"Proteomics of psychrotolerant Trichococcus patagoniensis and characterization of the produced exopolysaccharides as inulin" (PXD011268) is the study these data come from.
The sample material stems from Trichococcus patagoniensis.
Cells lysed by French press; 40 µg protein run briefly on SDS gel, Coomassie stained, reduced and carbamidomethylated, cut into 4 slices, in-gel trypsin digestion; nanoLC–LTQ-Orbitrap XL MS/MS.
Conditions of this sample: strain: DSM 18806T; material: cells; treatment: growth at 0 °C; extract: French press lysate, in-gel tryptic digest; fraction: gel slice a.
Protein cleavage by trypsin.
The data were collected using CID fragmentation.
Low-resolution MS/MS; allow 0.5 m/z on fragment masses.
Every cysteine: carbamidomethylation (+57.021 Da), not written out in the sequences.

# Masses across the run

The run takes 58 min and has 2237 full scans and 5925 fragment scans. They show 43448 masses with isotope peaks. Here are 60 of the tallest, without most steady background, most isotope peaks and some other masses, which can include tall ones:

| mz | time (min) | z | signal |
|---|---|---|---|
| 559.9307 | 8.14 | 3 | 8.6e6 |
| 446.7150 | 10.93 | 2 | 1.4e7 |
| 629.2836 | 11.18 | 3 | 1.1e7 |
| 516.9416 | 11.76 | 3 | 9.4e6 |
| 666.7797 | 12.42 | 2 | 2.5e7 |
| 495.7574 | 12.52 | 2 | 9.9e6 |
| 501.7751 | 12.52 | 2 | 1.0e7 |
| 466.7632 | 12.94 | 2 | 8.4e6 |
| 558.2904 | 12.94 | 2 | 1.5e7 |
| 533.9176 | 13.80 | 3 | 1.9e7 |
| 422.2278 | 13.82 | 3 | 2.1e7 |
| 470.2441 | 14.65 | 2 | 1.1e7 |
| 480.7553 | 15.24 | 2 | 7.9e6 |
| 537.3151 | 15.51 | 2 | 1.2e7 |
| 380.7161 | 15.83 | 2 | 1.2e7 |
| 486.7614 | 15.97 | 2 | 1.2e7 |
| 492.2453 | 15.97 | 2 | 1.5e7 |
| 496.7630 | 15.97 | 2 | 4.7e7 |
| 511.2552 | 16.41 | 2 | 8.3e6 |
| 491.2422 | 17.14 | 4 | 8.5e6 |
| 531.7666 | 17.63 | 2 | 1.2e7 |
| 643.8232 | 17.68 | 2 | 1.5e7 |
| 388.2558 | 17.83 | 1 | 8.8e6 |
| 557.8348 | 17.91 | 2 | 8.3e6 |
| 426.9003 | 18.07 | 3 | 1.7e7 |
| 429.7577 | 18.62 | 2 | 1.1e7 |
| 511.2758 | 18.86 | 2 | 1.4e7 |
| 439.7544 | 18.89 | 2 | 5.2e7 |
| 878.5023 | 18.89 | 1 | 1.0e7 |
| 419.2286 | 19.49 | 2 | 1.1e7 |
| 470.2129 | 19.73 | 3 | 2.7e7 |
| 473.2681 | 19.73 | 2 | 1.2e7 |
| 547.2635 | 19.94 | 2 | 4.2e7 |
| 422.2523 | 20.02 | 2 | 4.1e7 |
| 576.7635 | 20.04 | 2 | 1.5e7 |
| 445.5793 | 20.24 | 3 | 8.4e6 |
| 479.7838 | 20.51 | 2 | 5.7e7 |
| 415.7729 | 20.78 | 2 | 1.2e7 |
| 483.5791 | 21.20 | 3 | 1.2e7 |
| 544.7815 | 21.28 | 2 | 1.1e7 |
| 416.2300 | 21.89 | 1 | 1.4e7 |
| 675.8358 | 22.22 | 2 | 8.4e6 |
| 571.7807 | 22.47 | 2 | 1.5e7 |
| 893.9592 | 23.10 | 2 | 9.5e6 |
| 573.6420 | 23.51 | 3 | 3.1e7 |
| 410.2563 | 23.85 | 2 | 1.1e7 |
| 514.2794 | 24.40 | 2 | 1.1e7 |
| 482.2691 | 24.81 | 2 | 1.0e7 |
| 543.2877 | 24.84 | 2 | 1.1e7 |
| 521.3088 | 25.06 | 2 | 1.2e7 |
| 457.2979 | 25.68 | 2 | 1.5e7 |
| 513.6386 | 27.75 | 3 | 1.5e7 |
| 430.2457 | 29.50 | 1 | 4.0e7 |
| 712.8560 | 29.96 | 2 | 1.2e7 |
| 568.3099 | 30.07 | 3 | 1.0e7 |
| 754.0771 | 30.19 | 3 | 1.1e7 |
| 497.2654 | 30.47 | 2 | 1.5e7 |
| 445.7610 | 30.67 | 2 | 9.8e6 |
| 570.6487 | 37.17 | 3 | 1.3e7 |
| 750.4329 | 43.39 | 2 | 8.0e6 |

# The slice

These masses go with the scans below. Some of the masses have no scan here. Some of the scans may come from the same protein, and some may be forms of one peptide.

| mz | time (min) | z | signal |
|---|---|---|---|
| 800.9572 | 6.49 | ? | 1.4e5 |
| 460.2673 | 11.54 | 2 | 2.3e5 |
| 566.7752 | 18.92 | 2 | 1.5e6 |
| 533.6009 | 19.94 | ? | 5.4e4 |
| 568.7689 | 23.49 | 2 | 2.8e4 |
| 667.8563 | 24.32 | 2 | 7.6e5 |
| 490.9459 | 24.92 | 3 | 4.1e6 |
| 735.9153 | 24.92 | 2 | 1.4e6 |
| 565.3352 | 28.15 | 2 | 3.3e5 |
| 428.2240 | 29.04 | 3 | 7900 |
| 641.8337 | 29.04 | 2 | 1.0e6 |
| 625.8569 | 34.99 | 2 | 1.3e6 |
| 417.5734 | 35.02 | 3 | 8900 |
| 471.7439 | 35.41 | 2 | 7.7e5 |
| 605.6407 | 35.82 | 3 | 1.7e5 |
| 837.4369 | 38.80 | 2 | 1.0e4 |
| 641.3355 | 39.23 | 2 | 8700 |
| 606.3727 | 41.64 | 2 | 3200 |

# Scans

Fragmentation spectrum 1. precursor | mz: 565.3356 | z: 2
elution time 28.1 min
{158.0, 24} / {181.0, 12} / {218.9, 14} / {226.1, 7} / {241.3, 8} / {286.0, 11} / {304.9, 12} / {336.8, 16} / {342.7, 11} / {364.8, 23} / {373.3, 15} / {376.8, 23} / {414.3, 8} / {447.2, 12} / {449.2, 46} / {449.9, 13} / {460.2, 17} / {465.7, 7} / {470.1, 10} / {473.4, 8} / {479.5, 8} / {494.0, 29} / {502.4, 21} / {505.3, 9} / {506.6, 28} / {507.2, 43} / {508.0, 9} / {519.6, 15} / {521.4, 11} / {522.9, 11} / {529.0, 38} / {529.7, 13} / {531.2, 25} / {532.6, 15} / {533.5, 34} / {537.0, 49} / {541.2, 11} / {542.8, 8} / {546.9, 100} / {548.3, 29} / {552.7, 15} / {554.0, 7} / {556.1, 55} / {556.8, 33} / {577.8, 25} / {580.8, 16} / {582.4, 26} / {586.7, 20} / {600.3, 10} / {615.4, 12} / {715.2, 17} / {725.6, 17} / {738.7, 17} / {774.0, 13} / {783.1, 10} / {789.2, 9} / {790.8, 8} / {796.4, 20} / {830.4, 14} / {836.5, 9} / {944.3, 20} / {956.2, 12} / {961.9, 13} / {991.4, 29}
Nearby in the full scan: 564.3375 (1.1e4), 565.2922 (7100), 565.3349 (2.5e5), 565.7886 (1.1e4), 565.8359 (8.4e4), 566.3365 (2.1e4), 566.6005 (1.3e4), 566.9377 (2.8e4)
What each peak is: none
ID: no reliable match

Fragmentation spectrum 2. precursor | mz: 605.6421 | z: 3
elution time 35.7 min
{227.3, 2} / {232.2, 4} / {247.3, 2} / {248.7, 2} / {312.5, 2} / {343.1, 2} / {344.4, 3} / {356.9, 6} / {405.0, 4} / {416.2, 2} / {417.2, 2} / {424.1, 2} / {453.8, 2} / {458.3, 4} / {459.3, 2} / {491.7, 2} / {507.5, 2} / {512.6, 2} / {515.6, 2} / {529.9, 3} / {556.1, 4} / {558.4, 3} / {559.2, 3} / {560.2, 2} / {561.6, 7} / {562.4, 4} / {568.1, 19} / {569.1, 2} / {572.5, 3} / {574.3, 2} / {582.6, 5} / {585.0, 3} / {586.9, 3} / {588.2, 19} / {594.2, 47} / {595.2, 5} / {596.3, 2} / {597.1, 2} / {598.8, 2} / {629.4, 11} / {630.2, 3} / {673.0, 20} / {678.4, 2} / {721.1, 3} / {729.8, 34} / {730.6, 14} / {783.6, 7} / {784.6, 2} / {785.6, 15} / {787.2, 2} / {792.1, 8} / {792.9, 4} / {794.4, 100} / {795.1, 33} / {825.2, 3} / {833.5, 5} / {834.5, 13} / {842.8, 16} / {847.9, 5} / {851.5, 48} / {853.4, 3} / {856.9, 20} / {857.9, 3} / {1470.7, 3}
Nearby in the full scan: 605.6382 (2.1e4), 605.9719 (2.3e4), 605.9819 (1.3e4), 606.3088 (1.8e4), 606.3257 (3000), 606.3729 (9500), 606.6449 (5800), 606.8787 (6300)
What each peak is: 232.2 -> y2 +GR, 344.4 -> y6 2+, 458.3 -> y8 2+ +LD, 572.5 -> y10 2+ +DI, 629.4 -> y11 2+ +N, 673.0 -> y12 2+ +S, 729.8 -> y13 2+ +N, 794.4 -> y14 2+ +E, 851.5 -> y15 2+ +N, 568.1 -> y15 3+, 558.4 -> b5, 787.2 -> b7 +ND, 792.1 -> b14 2+, 721.1 -> y13-H2O 2+, 785.6 -> y14-H2O 2+ or y7-NH3, 842.8 -> y15-NH3 2+ or y15-H2O 2+
ID: INENSNDILDAIRDGR
Confidence: secure, 99%
Also possible: none found
Source protein: carbamoyl-phosphate synthase (glutamine-hydrolyzing) (C8U37_1349, A0A2T5I7R2)

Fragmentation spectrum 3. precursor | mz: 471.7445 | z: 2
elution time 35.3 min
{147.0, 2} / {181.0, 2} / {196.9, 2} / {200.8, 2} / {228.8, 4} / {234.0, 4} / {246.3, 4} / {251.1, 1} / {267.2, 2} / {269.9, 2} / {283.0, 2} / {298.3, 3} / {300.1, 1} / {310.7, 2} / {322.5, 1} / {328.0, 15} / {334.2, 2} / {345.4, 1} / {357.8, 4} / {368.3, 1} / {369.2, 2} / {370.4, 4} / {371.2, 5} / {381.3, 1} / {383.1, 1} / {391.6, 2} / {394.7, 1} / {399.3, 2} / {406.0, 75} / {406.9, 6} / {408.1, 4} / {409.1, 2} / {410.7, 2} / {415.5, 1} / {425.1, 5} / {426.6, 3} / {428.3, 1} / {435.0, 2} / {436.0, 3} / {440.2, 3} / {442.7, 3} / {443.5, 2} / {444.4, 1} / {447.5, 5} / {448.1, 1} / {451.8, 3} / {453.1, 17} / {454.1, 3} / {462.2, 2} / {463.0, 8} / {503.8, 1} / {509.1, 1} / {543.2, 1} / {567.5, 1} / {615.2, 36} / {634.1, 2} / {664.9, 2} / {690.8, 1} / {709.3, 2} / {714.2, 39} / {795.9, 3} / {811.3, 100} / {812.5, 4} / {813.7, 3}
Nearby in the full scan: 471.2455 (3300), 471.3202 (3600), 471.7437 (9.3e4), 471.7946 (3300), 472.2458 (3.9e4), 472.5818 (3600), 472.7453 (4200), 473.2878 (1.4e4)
What each peak is: 147.0 -> y1 +K, 234.0 -> y2 +S, 615.2 -> y5 +FSF, 714.2 -> y6 +V, 357.8 -> y6 2+, 811.3 -> y7 +P, 406.0 -> y7 2+, 328.0 -> b3 +MPV, 812.5 -> y7 isotope
ID: MPVFSFSK
Confidence: secure, 98%
Also possible: none found
Source protein: carbamoyl-phosphate synthase (glutamine-hydrolyzing) (C8U37_1349, A0A2T5I7R2)

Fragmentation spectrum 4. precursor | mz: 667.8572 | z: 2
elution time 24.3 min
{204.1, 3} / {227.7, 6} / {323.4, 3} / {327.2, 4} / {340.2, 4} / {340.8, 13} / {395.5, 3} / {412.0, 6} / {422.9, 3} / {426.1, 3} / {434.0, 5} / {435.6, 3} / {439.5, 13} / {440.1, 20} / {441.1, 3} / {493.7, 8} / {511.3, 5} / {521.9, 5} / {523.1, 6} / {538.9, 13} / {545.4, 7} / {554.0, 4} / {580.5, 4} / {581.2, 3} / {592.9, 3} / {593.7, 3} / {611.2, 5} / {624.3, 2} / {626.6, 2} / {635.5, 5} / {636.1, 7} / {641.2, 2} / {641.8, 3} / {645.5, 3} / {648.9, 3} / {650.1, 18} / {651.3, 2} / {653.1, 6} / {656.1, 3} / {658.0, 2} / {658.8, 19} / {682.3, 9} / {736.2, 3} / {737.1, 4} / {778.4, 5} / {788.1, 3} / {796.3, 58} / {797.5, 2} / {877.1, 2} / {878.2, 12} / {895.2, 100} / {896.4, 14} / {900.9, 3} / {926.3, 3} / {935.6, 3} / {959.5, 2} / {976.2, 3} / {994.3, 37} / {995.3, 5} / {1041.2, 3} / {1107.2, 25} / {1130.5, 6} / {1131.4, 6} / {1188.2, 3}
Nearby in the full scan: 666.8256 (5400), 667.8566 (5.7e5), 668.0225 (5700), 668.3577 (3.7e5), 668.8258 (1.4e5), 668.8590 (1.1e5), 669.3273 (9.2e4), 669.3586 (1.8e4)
What each peak is: 204.1 -> y2 +GK, 434.0 -> y4 +TE, 581.2 -> y5 +M[Oxidation], 682.3 -> y6 +T, 796.3 -> y7 +N, 895.2 -> y8 +V, 994.3 -> y9 +V, 1107.2 -> y10 +L, 340.8 -> b3 +INL, 440.1 -> b4 +V, 538.9 -> b5 +V, 653.1 -> b6 +N, 878.2 -> y8-NH3, 976.2 -> y9-H2O, 636.1 -> b6-NH3, 736.2 -> b7-H2O, 412.0 -> a4, 511.3 -> a5, 439.5 -> y8-H2O 2+ or y8-NH3 2+, 658.8 -> precursor-H2O 2+, 441.1 -> b4 isotope, 797.5 -> y7 isotope, 896.4 -> y8 isotope, 995.3 -> y9 isotope
ID: INLVVNTM[Oxidation]TEGK
Confidence: secure, 99%
Also possible: none found
Source protein: carbamoyl-phosphate synthase (glutamine-hydrolyzing) (C8U37_1349, A0A2T5I7R2)

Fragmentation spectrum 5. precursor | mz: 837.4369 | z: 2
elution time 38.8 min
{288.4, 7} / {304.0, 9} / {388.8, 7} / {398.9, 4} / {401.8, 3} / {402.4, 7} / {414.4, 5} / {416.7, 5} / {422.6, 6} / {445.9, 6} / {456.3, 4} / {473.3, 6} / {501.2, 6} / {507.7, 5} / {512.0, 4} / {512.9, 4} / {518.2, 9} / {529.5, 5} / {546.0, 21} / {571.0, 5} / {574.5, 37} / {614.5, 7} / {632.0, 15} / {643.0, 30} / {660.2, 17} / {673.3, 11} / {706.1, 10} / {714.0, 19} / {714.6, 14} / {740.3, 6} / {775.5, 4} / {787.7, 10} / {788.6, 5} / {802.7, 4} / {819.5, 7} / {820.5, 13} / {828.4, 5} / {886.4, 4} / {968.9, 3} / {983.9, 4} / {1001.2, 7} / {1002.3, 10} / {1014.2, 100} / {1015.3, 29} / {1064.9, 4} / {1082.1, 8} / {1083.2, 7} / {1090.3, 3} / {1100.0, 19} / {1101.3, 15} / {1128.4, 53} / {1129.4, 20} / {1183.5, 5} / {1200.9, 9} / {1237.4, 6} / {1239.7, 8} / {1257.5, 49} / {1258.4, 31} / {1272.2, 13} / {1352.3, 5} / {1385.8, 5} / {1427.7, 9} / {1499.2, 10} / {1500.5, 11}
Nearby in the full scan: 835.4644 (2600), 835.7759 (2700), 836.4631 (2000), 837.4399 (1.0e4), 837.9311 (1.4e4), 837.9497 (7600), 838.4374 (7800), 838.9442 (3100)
What each peak is: 473.3 -> y4, 574.5 -> y5 +T, 673.3 -> y6 +V, 1014.2 -> y9 +PED, 507.7 -> y9 2+, 1128.4 -> y10 +N, 1257.5 -> y11 +E, 1427.7 -> y13 +GI, 714.6 -> y13 2+, 787.7 -> y14 2+ +F, 304.0 -> b3 +VFG, 546.0 -> b5 +IE, 660.2 -> b6 +N, 886.4 -> b8 +PE, 1001.2 -> b9 +D, 456.3 -> y4-NH3, 740.3 -> b7-NH3, 1183.5 -> b11-H2O, 518.2 -> a5, 632.0 -> a6, 828.4 -> precursor-H2O 2+, 1015.3 -> y9 isotope, 1129.4 -> y10 isotope, 1258.4 -> y11 isotope
ID: VFGIENPEDVTANLR
Confidence: secure, 99%
Also possible: none found
Source protein: DNA polymerase I (polA, A0A2T5IQV1)

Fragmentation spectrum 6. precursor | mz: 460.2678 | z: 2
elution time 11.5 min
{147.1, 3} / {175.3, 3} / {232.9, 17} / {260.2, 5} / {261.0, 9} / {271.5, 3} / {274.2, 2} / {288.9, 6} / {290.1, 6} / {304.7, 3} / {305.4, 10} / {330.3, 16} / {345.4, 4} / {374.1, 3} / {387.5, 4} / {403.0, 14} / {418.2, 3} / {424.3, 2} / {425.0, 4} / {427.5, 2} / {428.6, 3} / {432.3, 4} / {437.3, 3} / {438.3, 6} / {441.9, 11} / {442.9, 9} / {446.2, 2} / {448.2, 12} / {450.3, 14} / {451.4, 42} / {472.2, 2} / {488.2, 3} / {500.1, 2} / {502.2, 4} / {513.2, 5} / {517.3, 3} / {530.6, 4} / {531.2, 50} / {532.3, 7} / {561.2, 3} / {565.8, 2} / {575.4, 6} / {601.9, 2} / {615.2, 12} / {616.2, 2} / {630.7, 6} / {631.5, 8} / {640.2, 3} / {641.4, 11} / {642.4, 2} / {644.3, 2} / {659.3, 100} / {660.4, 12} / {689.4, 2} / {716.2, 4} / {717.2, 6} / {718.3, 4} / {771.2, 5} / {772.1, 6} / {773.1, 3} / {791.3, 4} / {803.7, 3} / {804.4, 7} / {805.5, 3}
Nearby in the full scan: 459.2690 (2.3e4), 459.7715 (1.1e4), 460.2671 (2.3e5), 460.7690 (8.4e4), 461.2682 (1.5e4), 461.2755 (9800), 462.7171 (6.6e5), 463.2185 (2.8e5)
What each peak is: 147.1 -> y1 +K, 531.2 -> y5, 659.3 -> y6 +K, 330.3 -> y6 2+, 261.0 -> b2 +FI, 615.2 -> b5 +KPE, 716.2 -> b6 +T, 513.2 -> y5-H2O, 641.4 -> y6-H2O, 451.4 -> precursor-H2O 2+, 532.3 -> y5 isotope, 616.2 -> b5 isotope, 642.4 -> y6-H2O isotope, 660.4 -> y6 isotope
ID: FIKPETGK
Confidence: secure, 98%
Also possible: none found
Source protein: DNA polymerase I (polA, A0A2T5IQV1)

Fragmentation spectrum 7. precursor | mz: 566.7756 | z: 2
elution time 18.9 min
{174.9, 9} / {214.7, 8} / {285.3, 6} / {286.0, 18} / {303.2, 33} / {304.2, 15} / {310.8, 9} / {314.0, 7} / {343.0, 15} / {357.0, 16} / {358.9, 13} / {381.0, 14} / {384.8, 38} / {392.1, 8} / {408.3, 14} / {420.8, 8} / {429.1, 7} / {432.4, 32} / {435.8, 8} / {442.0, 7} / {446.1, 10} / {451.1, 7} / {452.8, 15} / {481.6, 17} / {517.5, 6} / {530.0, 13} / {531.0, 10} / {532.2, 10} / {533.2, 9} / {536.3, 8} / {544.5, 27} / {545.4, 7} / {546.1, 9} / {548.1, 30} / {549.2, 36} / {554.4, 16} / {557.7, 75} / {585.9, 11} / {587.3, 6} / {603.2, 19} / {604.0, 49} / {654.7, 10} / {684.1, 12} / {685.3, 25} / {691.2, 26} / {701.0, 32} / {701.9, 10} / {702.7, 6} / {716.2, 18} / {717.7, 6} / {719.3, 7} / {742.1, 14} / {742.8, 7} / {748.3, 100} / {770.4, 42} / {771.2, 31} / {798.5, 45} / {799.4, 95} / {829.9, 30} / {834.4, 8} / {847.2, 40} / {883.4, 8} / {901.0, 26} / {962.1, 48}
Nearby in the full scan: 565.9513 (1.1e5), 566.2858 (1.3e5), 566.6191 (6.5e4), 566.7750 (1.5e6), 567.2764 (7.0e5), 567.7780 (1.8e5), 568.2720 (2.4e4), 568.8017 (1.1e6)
What each peak is: 174.9 -> y1 +R, 303.2 -> y3 +AG, 691.2 -> y6 +QME, 748.3 -> y7 +G, 847.2 -> y8 +V, 962.1 -> y9 +D, 481.6 -> y9 2+, 286.0 -> b3 +AVD, 384.8 -> b4 +V, 442.0 -> b5 +G, 701.0 -> b7 +QM, 829.9 -> b8 +E, 684.1 -> b7-NH3, 883.4 -> b9-H2O, 357.0 -> a4, 557.7 -> precursor-H2O 2+, 701.9 -> b7 isotope
ID: AVDVGQMEAGR
Confidence: secure, 99%
Also possible: none found
Source protein: Amino acid ABC transporter substrate-binding protein (PAAT family) /amino acid ABC transporter membrane protein (PAAT family) (C8U37_12315, A0A2T5IBW2)

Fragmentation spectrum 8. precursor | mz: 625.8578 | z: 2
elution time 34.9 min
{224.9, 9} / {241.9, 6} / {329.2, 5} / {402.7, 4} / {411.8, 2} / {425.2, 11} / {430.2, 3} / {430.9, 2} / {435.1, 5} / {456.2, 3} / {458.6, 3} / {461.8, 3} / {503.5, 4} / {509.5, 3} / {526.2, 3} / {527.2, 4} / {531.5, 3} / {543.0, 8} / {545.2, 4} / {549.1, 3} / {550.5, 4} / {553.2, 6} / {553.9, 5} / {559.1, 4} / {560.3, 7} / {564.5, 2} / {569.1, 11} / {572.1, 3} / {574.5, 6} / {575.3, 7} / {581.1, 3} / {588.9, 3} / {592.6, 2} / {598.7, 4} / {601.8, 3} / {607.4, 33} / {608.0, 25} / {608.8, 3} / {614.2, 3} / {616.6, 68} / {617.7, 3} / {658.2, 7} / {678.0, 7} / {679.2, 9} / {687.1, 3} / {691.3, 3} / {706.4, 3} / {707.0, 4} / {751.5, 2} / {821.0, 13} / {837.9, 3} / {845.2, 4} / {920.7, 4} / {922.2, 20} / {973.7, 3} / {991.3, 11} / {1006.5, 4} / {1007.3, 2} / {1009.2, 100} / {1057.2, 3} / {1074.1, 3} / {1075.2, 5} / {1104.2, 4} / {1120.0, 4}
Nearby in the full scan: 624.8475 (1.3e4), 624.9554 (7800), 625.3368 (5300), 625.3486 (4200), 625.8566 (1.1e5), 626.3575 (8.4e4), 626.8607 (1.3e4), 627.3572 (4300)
What each peak is: 559.1 -> y5, 658.2 -> y6 +V, 922.2 -> y8 +TY, 1009.2 -> y9 +S, 569.1 -> y10 2+ +Q, 991.3 -> b9, 224.9 -> b2-NH3, 821.0 -> b7 or y7, 616.6 -> precursor-H2O 2+
ID: LQSTYVEGLLK
Confidence: secure, 99%
Also possible: none found
Source protein: DNA polymerase I (polA, A0A2T5IQV1)

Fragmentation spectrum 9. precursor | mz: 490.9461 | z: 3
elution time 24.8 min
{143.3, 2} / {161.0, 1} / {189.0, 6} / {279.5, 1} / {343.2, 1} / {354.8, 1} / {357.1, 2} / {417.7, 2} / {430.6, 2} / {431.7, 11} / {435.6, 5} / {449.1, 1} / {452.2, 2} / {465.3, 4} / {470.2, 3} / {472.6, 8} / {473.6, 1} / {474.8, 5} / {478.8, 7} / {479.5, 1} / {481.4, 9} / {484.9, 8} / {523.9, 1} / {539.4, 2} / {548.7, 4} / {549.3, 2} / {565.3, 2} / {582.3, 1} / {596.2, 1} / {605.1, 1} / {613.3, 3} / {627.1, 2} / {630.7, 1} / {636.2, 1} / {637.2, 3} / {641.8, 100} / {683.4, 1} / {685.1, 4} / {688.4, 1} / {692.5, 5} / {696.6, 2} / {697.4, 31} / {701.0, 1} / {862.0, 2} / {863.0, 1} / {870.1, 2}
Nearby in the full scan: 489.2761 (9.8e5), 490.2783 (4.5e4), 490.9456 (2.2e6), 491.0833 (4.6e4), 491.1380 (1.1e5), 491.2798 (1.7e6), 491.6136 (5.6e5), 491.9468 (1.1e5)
What each peak is: 685.1 -> y6, 870.1 -> y8 +GK, 435.6 -> y8 2+, 613.3 -> y11 2+ +EII, 641.8 -> y12 2+ +G, 692.5 -> y13 2+ +T, 189.0 -> b2 +ST, 484.9 -> precursor-H2O 3+
ID: STGEIIGKDVNLPK
Confidence: secure, 99%
Also possible: none found
Source protein: carbamoyl-phosphate synthase (glutamine-hydrolyzing) (C8U37_1349, A0A2T5I7R2)

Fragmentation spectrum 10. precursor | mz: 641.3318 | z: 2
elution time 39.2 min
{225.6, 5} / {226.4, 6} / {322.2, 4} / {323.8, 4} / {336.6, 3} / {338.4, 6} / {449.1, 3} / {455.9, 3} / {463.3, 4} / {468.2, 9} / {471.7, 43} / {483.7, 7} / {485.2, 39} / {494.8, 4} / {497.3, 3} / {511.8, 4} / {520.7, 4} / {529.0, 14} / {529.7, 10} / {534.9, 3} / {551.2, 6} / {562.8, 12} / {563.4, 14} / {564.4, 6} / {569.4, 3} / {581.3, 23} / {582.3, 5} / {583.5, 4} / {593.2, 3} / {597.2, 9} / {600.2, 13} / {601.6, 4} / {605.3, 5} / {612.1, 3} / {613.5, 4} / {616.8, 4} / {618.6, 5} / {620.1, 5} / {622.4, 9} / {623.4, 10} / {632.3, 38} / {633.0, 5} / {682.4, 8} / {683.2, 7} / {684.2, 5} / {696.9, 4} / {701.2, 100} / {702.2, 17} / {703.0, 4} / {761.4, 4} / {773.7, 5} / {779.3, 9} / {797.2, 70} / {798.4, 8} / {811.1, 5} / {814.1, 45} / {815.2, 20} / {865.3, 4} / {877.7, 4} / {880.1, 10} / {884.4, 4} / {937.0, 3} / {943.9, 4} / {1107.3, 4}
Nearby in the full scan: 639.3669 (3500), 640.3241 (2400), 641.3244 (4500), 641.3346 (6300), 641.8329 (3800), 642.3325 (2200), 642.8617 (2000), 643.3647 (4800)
What each peak is: 485.2 -> y3 +FYR, 600.2 -> y4 +D, 701.2 -> y5 +T, 471.7 -> y7 2+ +KL, 468.2 -> b4, 581.3 -> b5 +L, 682.4 -> b6 +T, 797.2 -> b7 +D, 322.2 -> b3-H2O, 779.3 -> b7-H2O, 632.3 -> precursor-H2O 2+, 582.3 -> b5 isotope, 702.2 -> y5 isotope, 798.4 -> b7 isotope
ID: [Gln->pyro-Glu]-QIDKLTDFYR
Confidence: secure, 99%
Also possible: none found
Source protein: DNA polymerase I (polA, A0A2T5IQV1)

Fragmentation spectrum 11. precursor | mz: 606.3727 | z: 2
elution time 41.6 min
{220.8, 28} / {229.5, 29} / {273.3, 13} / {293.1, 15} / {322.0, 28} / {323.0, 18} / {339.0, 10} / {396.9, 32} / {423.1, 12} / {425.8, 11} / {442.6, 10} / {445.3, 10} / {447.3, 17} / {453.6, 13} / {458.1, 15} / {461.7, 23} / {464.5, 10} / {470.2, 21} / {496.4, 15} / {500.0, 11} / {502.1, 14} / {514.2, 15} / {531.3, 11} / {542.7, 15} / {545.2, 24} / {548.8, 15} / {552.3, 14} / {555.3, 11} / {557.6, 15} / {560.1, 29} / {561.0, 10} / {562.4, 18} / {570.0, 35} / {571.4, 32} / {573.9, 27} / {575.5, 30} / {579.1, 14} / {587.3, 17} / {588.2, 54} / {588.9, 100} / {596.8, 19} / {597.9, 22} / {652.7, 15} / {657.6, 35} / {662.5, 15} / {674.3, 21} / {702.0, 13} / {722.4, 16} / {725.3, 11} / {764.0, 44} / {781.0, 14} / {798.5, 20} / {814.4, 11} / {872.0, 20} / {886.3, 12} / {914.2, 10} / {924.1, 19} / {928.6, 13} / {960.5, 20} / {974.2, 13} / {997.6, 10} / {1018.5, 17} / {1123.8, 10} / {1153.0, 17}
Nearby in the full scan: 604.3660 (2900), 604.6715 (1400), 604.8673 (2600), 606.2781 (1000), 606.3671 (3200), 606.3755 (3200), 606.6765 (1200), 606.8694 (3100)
What each peak is: none
ID: unidentified

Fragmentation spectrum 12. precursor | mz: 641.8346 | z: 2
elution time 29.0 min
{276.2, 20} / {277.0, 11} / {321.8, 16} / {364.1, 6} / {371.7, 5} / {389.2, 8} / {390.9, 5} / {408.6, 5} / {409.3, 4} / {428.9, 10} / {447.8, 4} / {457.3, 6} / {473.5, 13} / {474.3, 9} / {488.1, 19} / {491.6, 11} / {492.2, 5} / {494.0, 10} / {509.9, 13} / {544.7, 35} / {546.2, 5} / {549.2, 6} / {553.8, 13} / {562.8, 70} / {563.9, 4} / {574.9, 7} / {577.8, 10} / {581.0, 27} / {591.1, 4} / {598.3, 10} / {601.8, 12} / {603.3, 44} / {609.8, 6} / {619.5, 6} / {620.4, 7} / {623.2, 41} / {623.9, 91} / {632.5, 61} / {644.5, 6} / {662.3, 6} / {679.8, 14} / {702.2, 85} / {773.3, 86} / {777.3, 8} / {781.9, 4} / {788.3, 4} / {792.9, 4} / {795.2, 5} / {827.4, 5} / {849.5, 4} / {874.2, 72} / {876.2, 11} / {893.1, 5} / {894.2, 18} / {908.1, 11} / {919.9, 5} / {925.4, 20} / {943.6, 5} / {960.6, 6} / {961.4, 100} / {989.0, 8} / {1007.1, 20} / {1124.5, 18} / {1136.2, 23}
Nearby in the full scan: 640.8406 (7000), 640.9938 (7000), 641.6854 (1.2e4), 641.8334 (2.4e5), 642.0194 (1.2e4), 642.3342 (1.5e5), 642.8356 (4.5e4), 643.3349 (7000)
What each peak is: 276.2 -> y2 +EK, 389.2 -> y3 +L, 488.1 -> y4 +V, 603.3 -> y5 +D, 702.2 -> y6 +V, 773.3 -> y7 +A, 874.2 -> y8 +T, 961.4 -> y9 +S, 1124.5 -> y10 +Y, 562.8 -> y10 2+, 591.1 -> y11 2+ +G, 321.8 -> b3 +TGY, 509.9 -> b5 +ST, 581.0 -> b6 +A, 795.2 -> b8 +VD, 894.2 -> b9 +V, 1007.1 -> b10 +L, 1136.2 -> b11 +E, 553.8 -> y10-H2O 2+, 390.9 -> b4-H2O, 662.3 -> b7-H2O, 876.2 -> b9-H2O, 632.5 -> precursor-H2O 2+
ID: TGYSTAVDVLEK
Confidence: secure, 99%
Also possible: none found
Source protein: DNA polymerase I (polA, A0A2T5IQV1)

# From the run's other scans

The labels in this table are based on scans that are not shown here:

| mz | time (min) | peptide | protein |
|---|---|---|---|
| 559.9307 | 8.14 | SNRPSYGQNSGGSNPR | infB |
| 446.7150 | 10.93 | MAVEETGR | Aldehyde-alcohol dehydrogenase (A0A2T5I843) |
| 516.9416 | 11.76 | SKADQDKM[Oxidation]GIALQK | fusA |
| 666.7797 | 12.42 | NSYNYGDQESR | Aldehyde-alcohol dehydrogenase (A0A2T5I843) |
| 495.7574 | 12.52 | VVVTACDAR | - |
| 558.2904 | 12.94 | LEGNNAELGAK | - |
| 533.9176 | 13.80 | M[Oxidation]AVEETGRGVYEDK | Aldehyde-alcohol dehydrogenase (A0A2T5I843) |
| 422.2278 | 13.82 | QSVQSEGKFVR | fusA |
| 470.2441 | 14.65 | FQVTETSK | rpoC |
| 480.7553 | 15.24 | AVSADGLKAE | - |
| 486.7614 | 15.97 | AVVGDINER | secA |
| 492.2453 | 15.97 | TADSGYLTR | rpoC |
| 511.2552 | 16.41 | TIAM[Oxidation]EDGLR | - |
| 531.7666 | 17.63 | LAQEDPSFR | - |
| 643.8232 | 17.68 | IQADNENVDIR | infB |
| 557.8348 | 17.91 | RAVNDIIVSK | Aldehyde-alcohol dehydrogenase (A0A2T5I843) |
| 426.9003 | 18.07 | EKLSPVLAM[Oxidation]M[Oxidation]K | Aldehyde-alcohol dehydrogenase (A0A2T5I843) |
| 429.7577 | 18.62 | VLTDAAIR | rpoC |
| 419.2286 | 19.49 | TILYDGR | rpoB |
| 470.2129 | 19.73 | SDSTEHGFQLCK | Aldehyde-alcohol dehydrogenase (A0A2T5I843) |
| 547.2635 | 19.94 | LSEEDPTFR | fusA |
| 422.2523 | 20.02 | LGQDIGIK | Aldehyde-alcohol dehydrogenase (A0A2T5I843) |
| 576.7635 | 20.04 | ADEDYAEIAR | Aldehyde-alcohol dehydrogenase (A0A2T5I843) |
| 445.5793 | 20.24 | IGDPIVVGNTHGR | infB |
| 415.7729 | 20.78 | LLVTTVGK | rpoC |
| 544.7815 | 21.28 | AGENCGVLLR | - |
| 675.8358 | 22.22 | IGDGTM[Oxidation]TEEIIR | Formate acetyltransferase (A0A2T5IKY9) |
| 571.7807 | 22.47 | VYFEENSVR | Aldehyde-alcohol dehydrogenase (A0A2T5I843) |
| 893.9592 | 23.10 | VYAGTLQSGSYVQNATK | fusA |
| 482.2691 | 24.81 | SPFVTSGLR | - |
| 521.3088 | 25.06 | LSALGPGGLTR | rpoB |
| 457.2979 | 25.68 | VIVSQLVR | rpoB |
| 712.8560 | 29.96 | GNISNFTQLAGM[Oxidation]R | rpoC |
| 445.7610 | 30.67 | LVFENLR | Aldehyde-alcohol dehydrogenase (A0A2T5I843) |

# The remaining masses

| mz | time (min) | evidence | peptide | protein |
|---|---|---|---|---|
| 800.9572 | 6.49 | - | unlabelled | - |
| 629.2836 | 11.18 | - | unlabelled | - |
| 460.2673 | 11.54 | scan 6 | FIKPETGK | polA |
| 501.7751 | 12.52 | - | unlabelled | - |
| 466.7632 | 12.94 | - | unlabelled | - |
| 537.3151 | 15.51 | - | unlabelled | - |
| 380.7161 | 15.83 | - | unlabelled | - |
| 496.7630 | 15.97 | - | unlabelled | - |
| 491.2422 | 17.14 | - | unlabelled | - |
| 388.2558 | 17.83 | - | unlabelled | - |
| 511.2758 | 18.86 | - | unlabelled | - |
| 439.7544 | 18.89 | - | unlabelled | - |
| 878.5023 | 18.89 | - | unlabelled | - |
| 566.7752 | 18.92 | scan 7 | AVDVGQMEAGR | Amino acid ABC transporter substrate-binding protein (PAAT family) /amino acid ABC transporter membrane protein (PAAT family) (A0A2T5IBW2) |
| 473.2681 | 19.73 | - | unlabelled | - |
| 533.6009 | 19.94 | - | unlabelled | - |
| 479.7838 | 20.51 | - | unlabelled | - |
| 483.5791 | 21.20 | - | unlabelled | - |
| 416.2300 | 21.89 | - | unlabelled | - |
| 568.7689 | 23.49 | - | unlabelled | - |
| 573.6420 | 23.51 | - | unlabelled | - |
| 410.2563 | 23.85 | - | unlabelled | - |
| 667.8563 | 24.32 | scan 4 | INLVVNTM[Oxidation]TEGK | carbamoyl-phosphate synthase (glutamine-hydrolyzing) (A0A2T5I7R2) |
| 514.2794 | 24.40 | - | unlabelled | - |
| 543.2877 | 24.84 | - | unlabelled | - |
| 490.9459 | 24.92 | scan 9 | STGEIIGKDVNLPK | carbamoyl-phosphate synthase (glutamine-hydrolyzing) (A0A2T5I7R2) |
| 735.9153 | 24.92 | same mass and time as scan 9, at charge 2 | STGEIIGKDVNLPK | carbamoyl-phosphate synthase (glutamine-hydrolyzing) (A0A2T5I7R2) |
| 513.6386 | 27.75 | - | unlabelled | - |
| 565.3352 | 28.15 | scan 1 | unlabelled | - |
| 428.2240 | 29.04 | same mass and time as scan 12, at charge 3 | TGYSTAVDVLEK | polA |
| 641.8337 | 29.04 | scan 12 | TGYSTAVDVLEK | polA |
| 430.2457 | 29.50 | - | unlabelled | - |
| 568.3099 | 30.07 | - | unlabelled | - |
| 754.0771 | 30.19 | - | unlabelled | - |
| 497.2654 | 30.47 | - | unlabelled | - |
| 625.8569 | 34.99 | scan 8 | LQSTYVEGLLK | polA |
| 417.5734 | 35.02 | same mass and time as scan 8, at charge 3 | LQSTYVEGLLK | polA |
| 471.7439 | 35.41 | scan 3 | MPVFSFSK | carbamoyl-phosphate synthase (glutamine-hydrolyzing) (A0A2T5I7R2) |
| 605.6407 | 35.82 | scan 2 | INENSNDILDAIRDGR | carbamoyl-phosphate synthase (glutamine-hydrolyzing) (A0A2T5I7R2) |
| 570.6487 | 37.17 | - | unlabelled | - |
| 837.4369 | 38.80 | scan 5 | VFGIENPEDVTANLR | polA |
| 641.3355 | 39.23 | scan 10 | [Gln->pyro-Glu]-QIDKLTDFYR | polA |
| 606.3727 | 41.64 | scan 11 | unlabelled | - |
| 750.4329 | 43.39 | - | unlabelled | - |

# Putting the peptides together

- Scans 2, 3, 4 and 9: 4 peptides of carbamoyl-phosphate synthase (glutamine-hydrolyzing) (C8U37_1349, A0A2T5I7R2). These scans cover residues 103-110, 124-137 and 205-232 of its 278 residues.
- Scans 5, 6, 8, 10 and 12: 5 peptides of DNA polymerase I (polA, A0A2T5IQV1). These scans cover residues 271-280, 558-569, 589-607 and 695-709 of its 883 residues.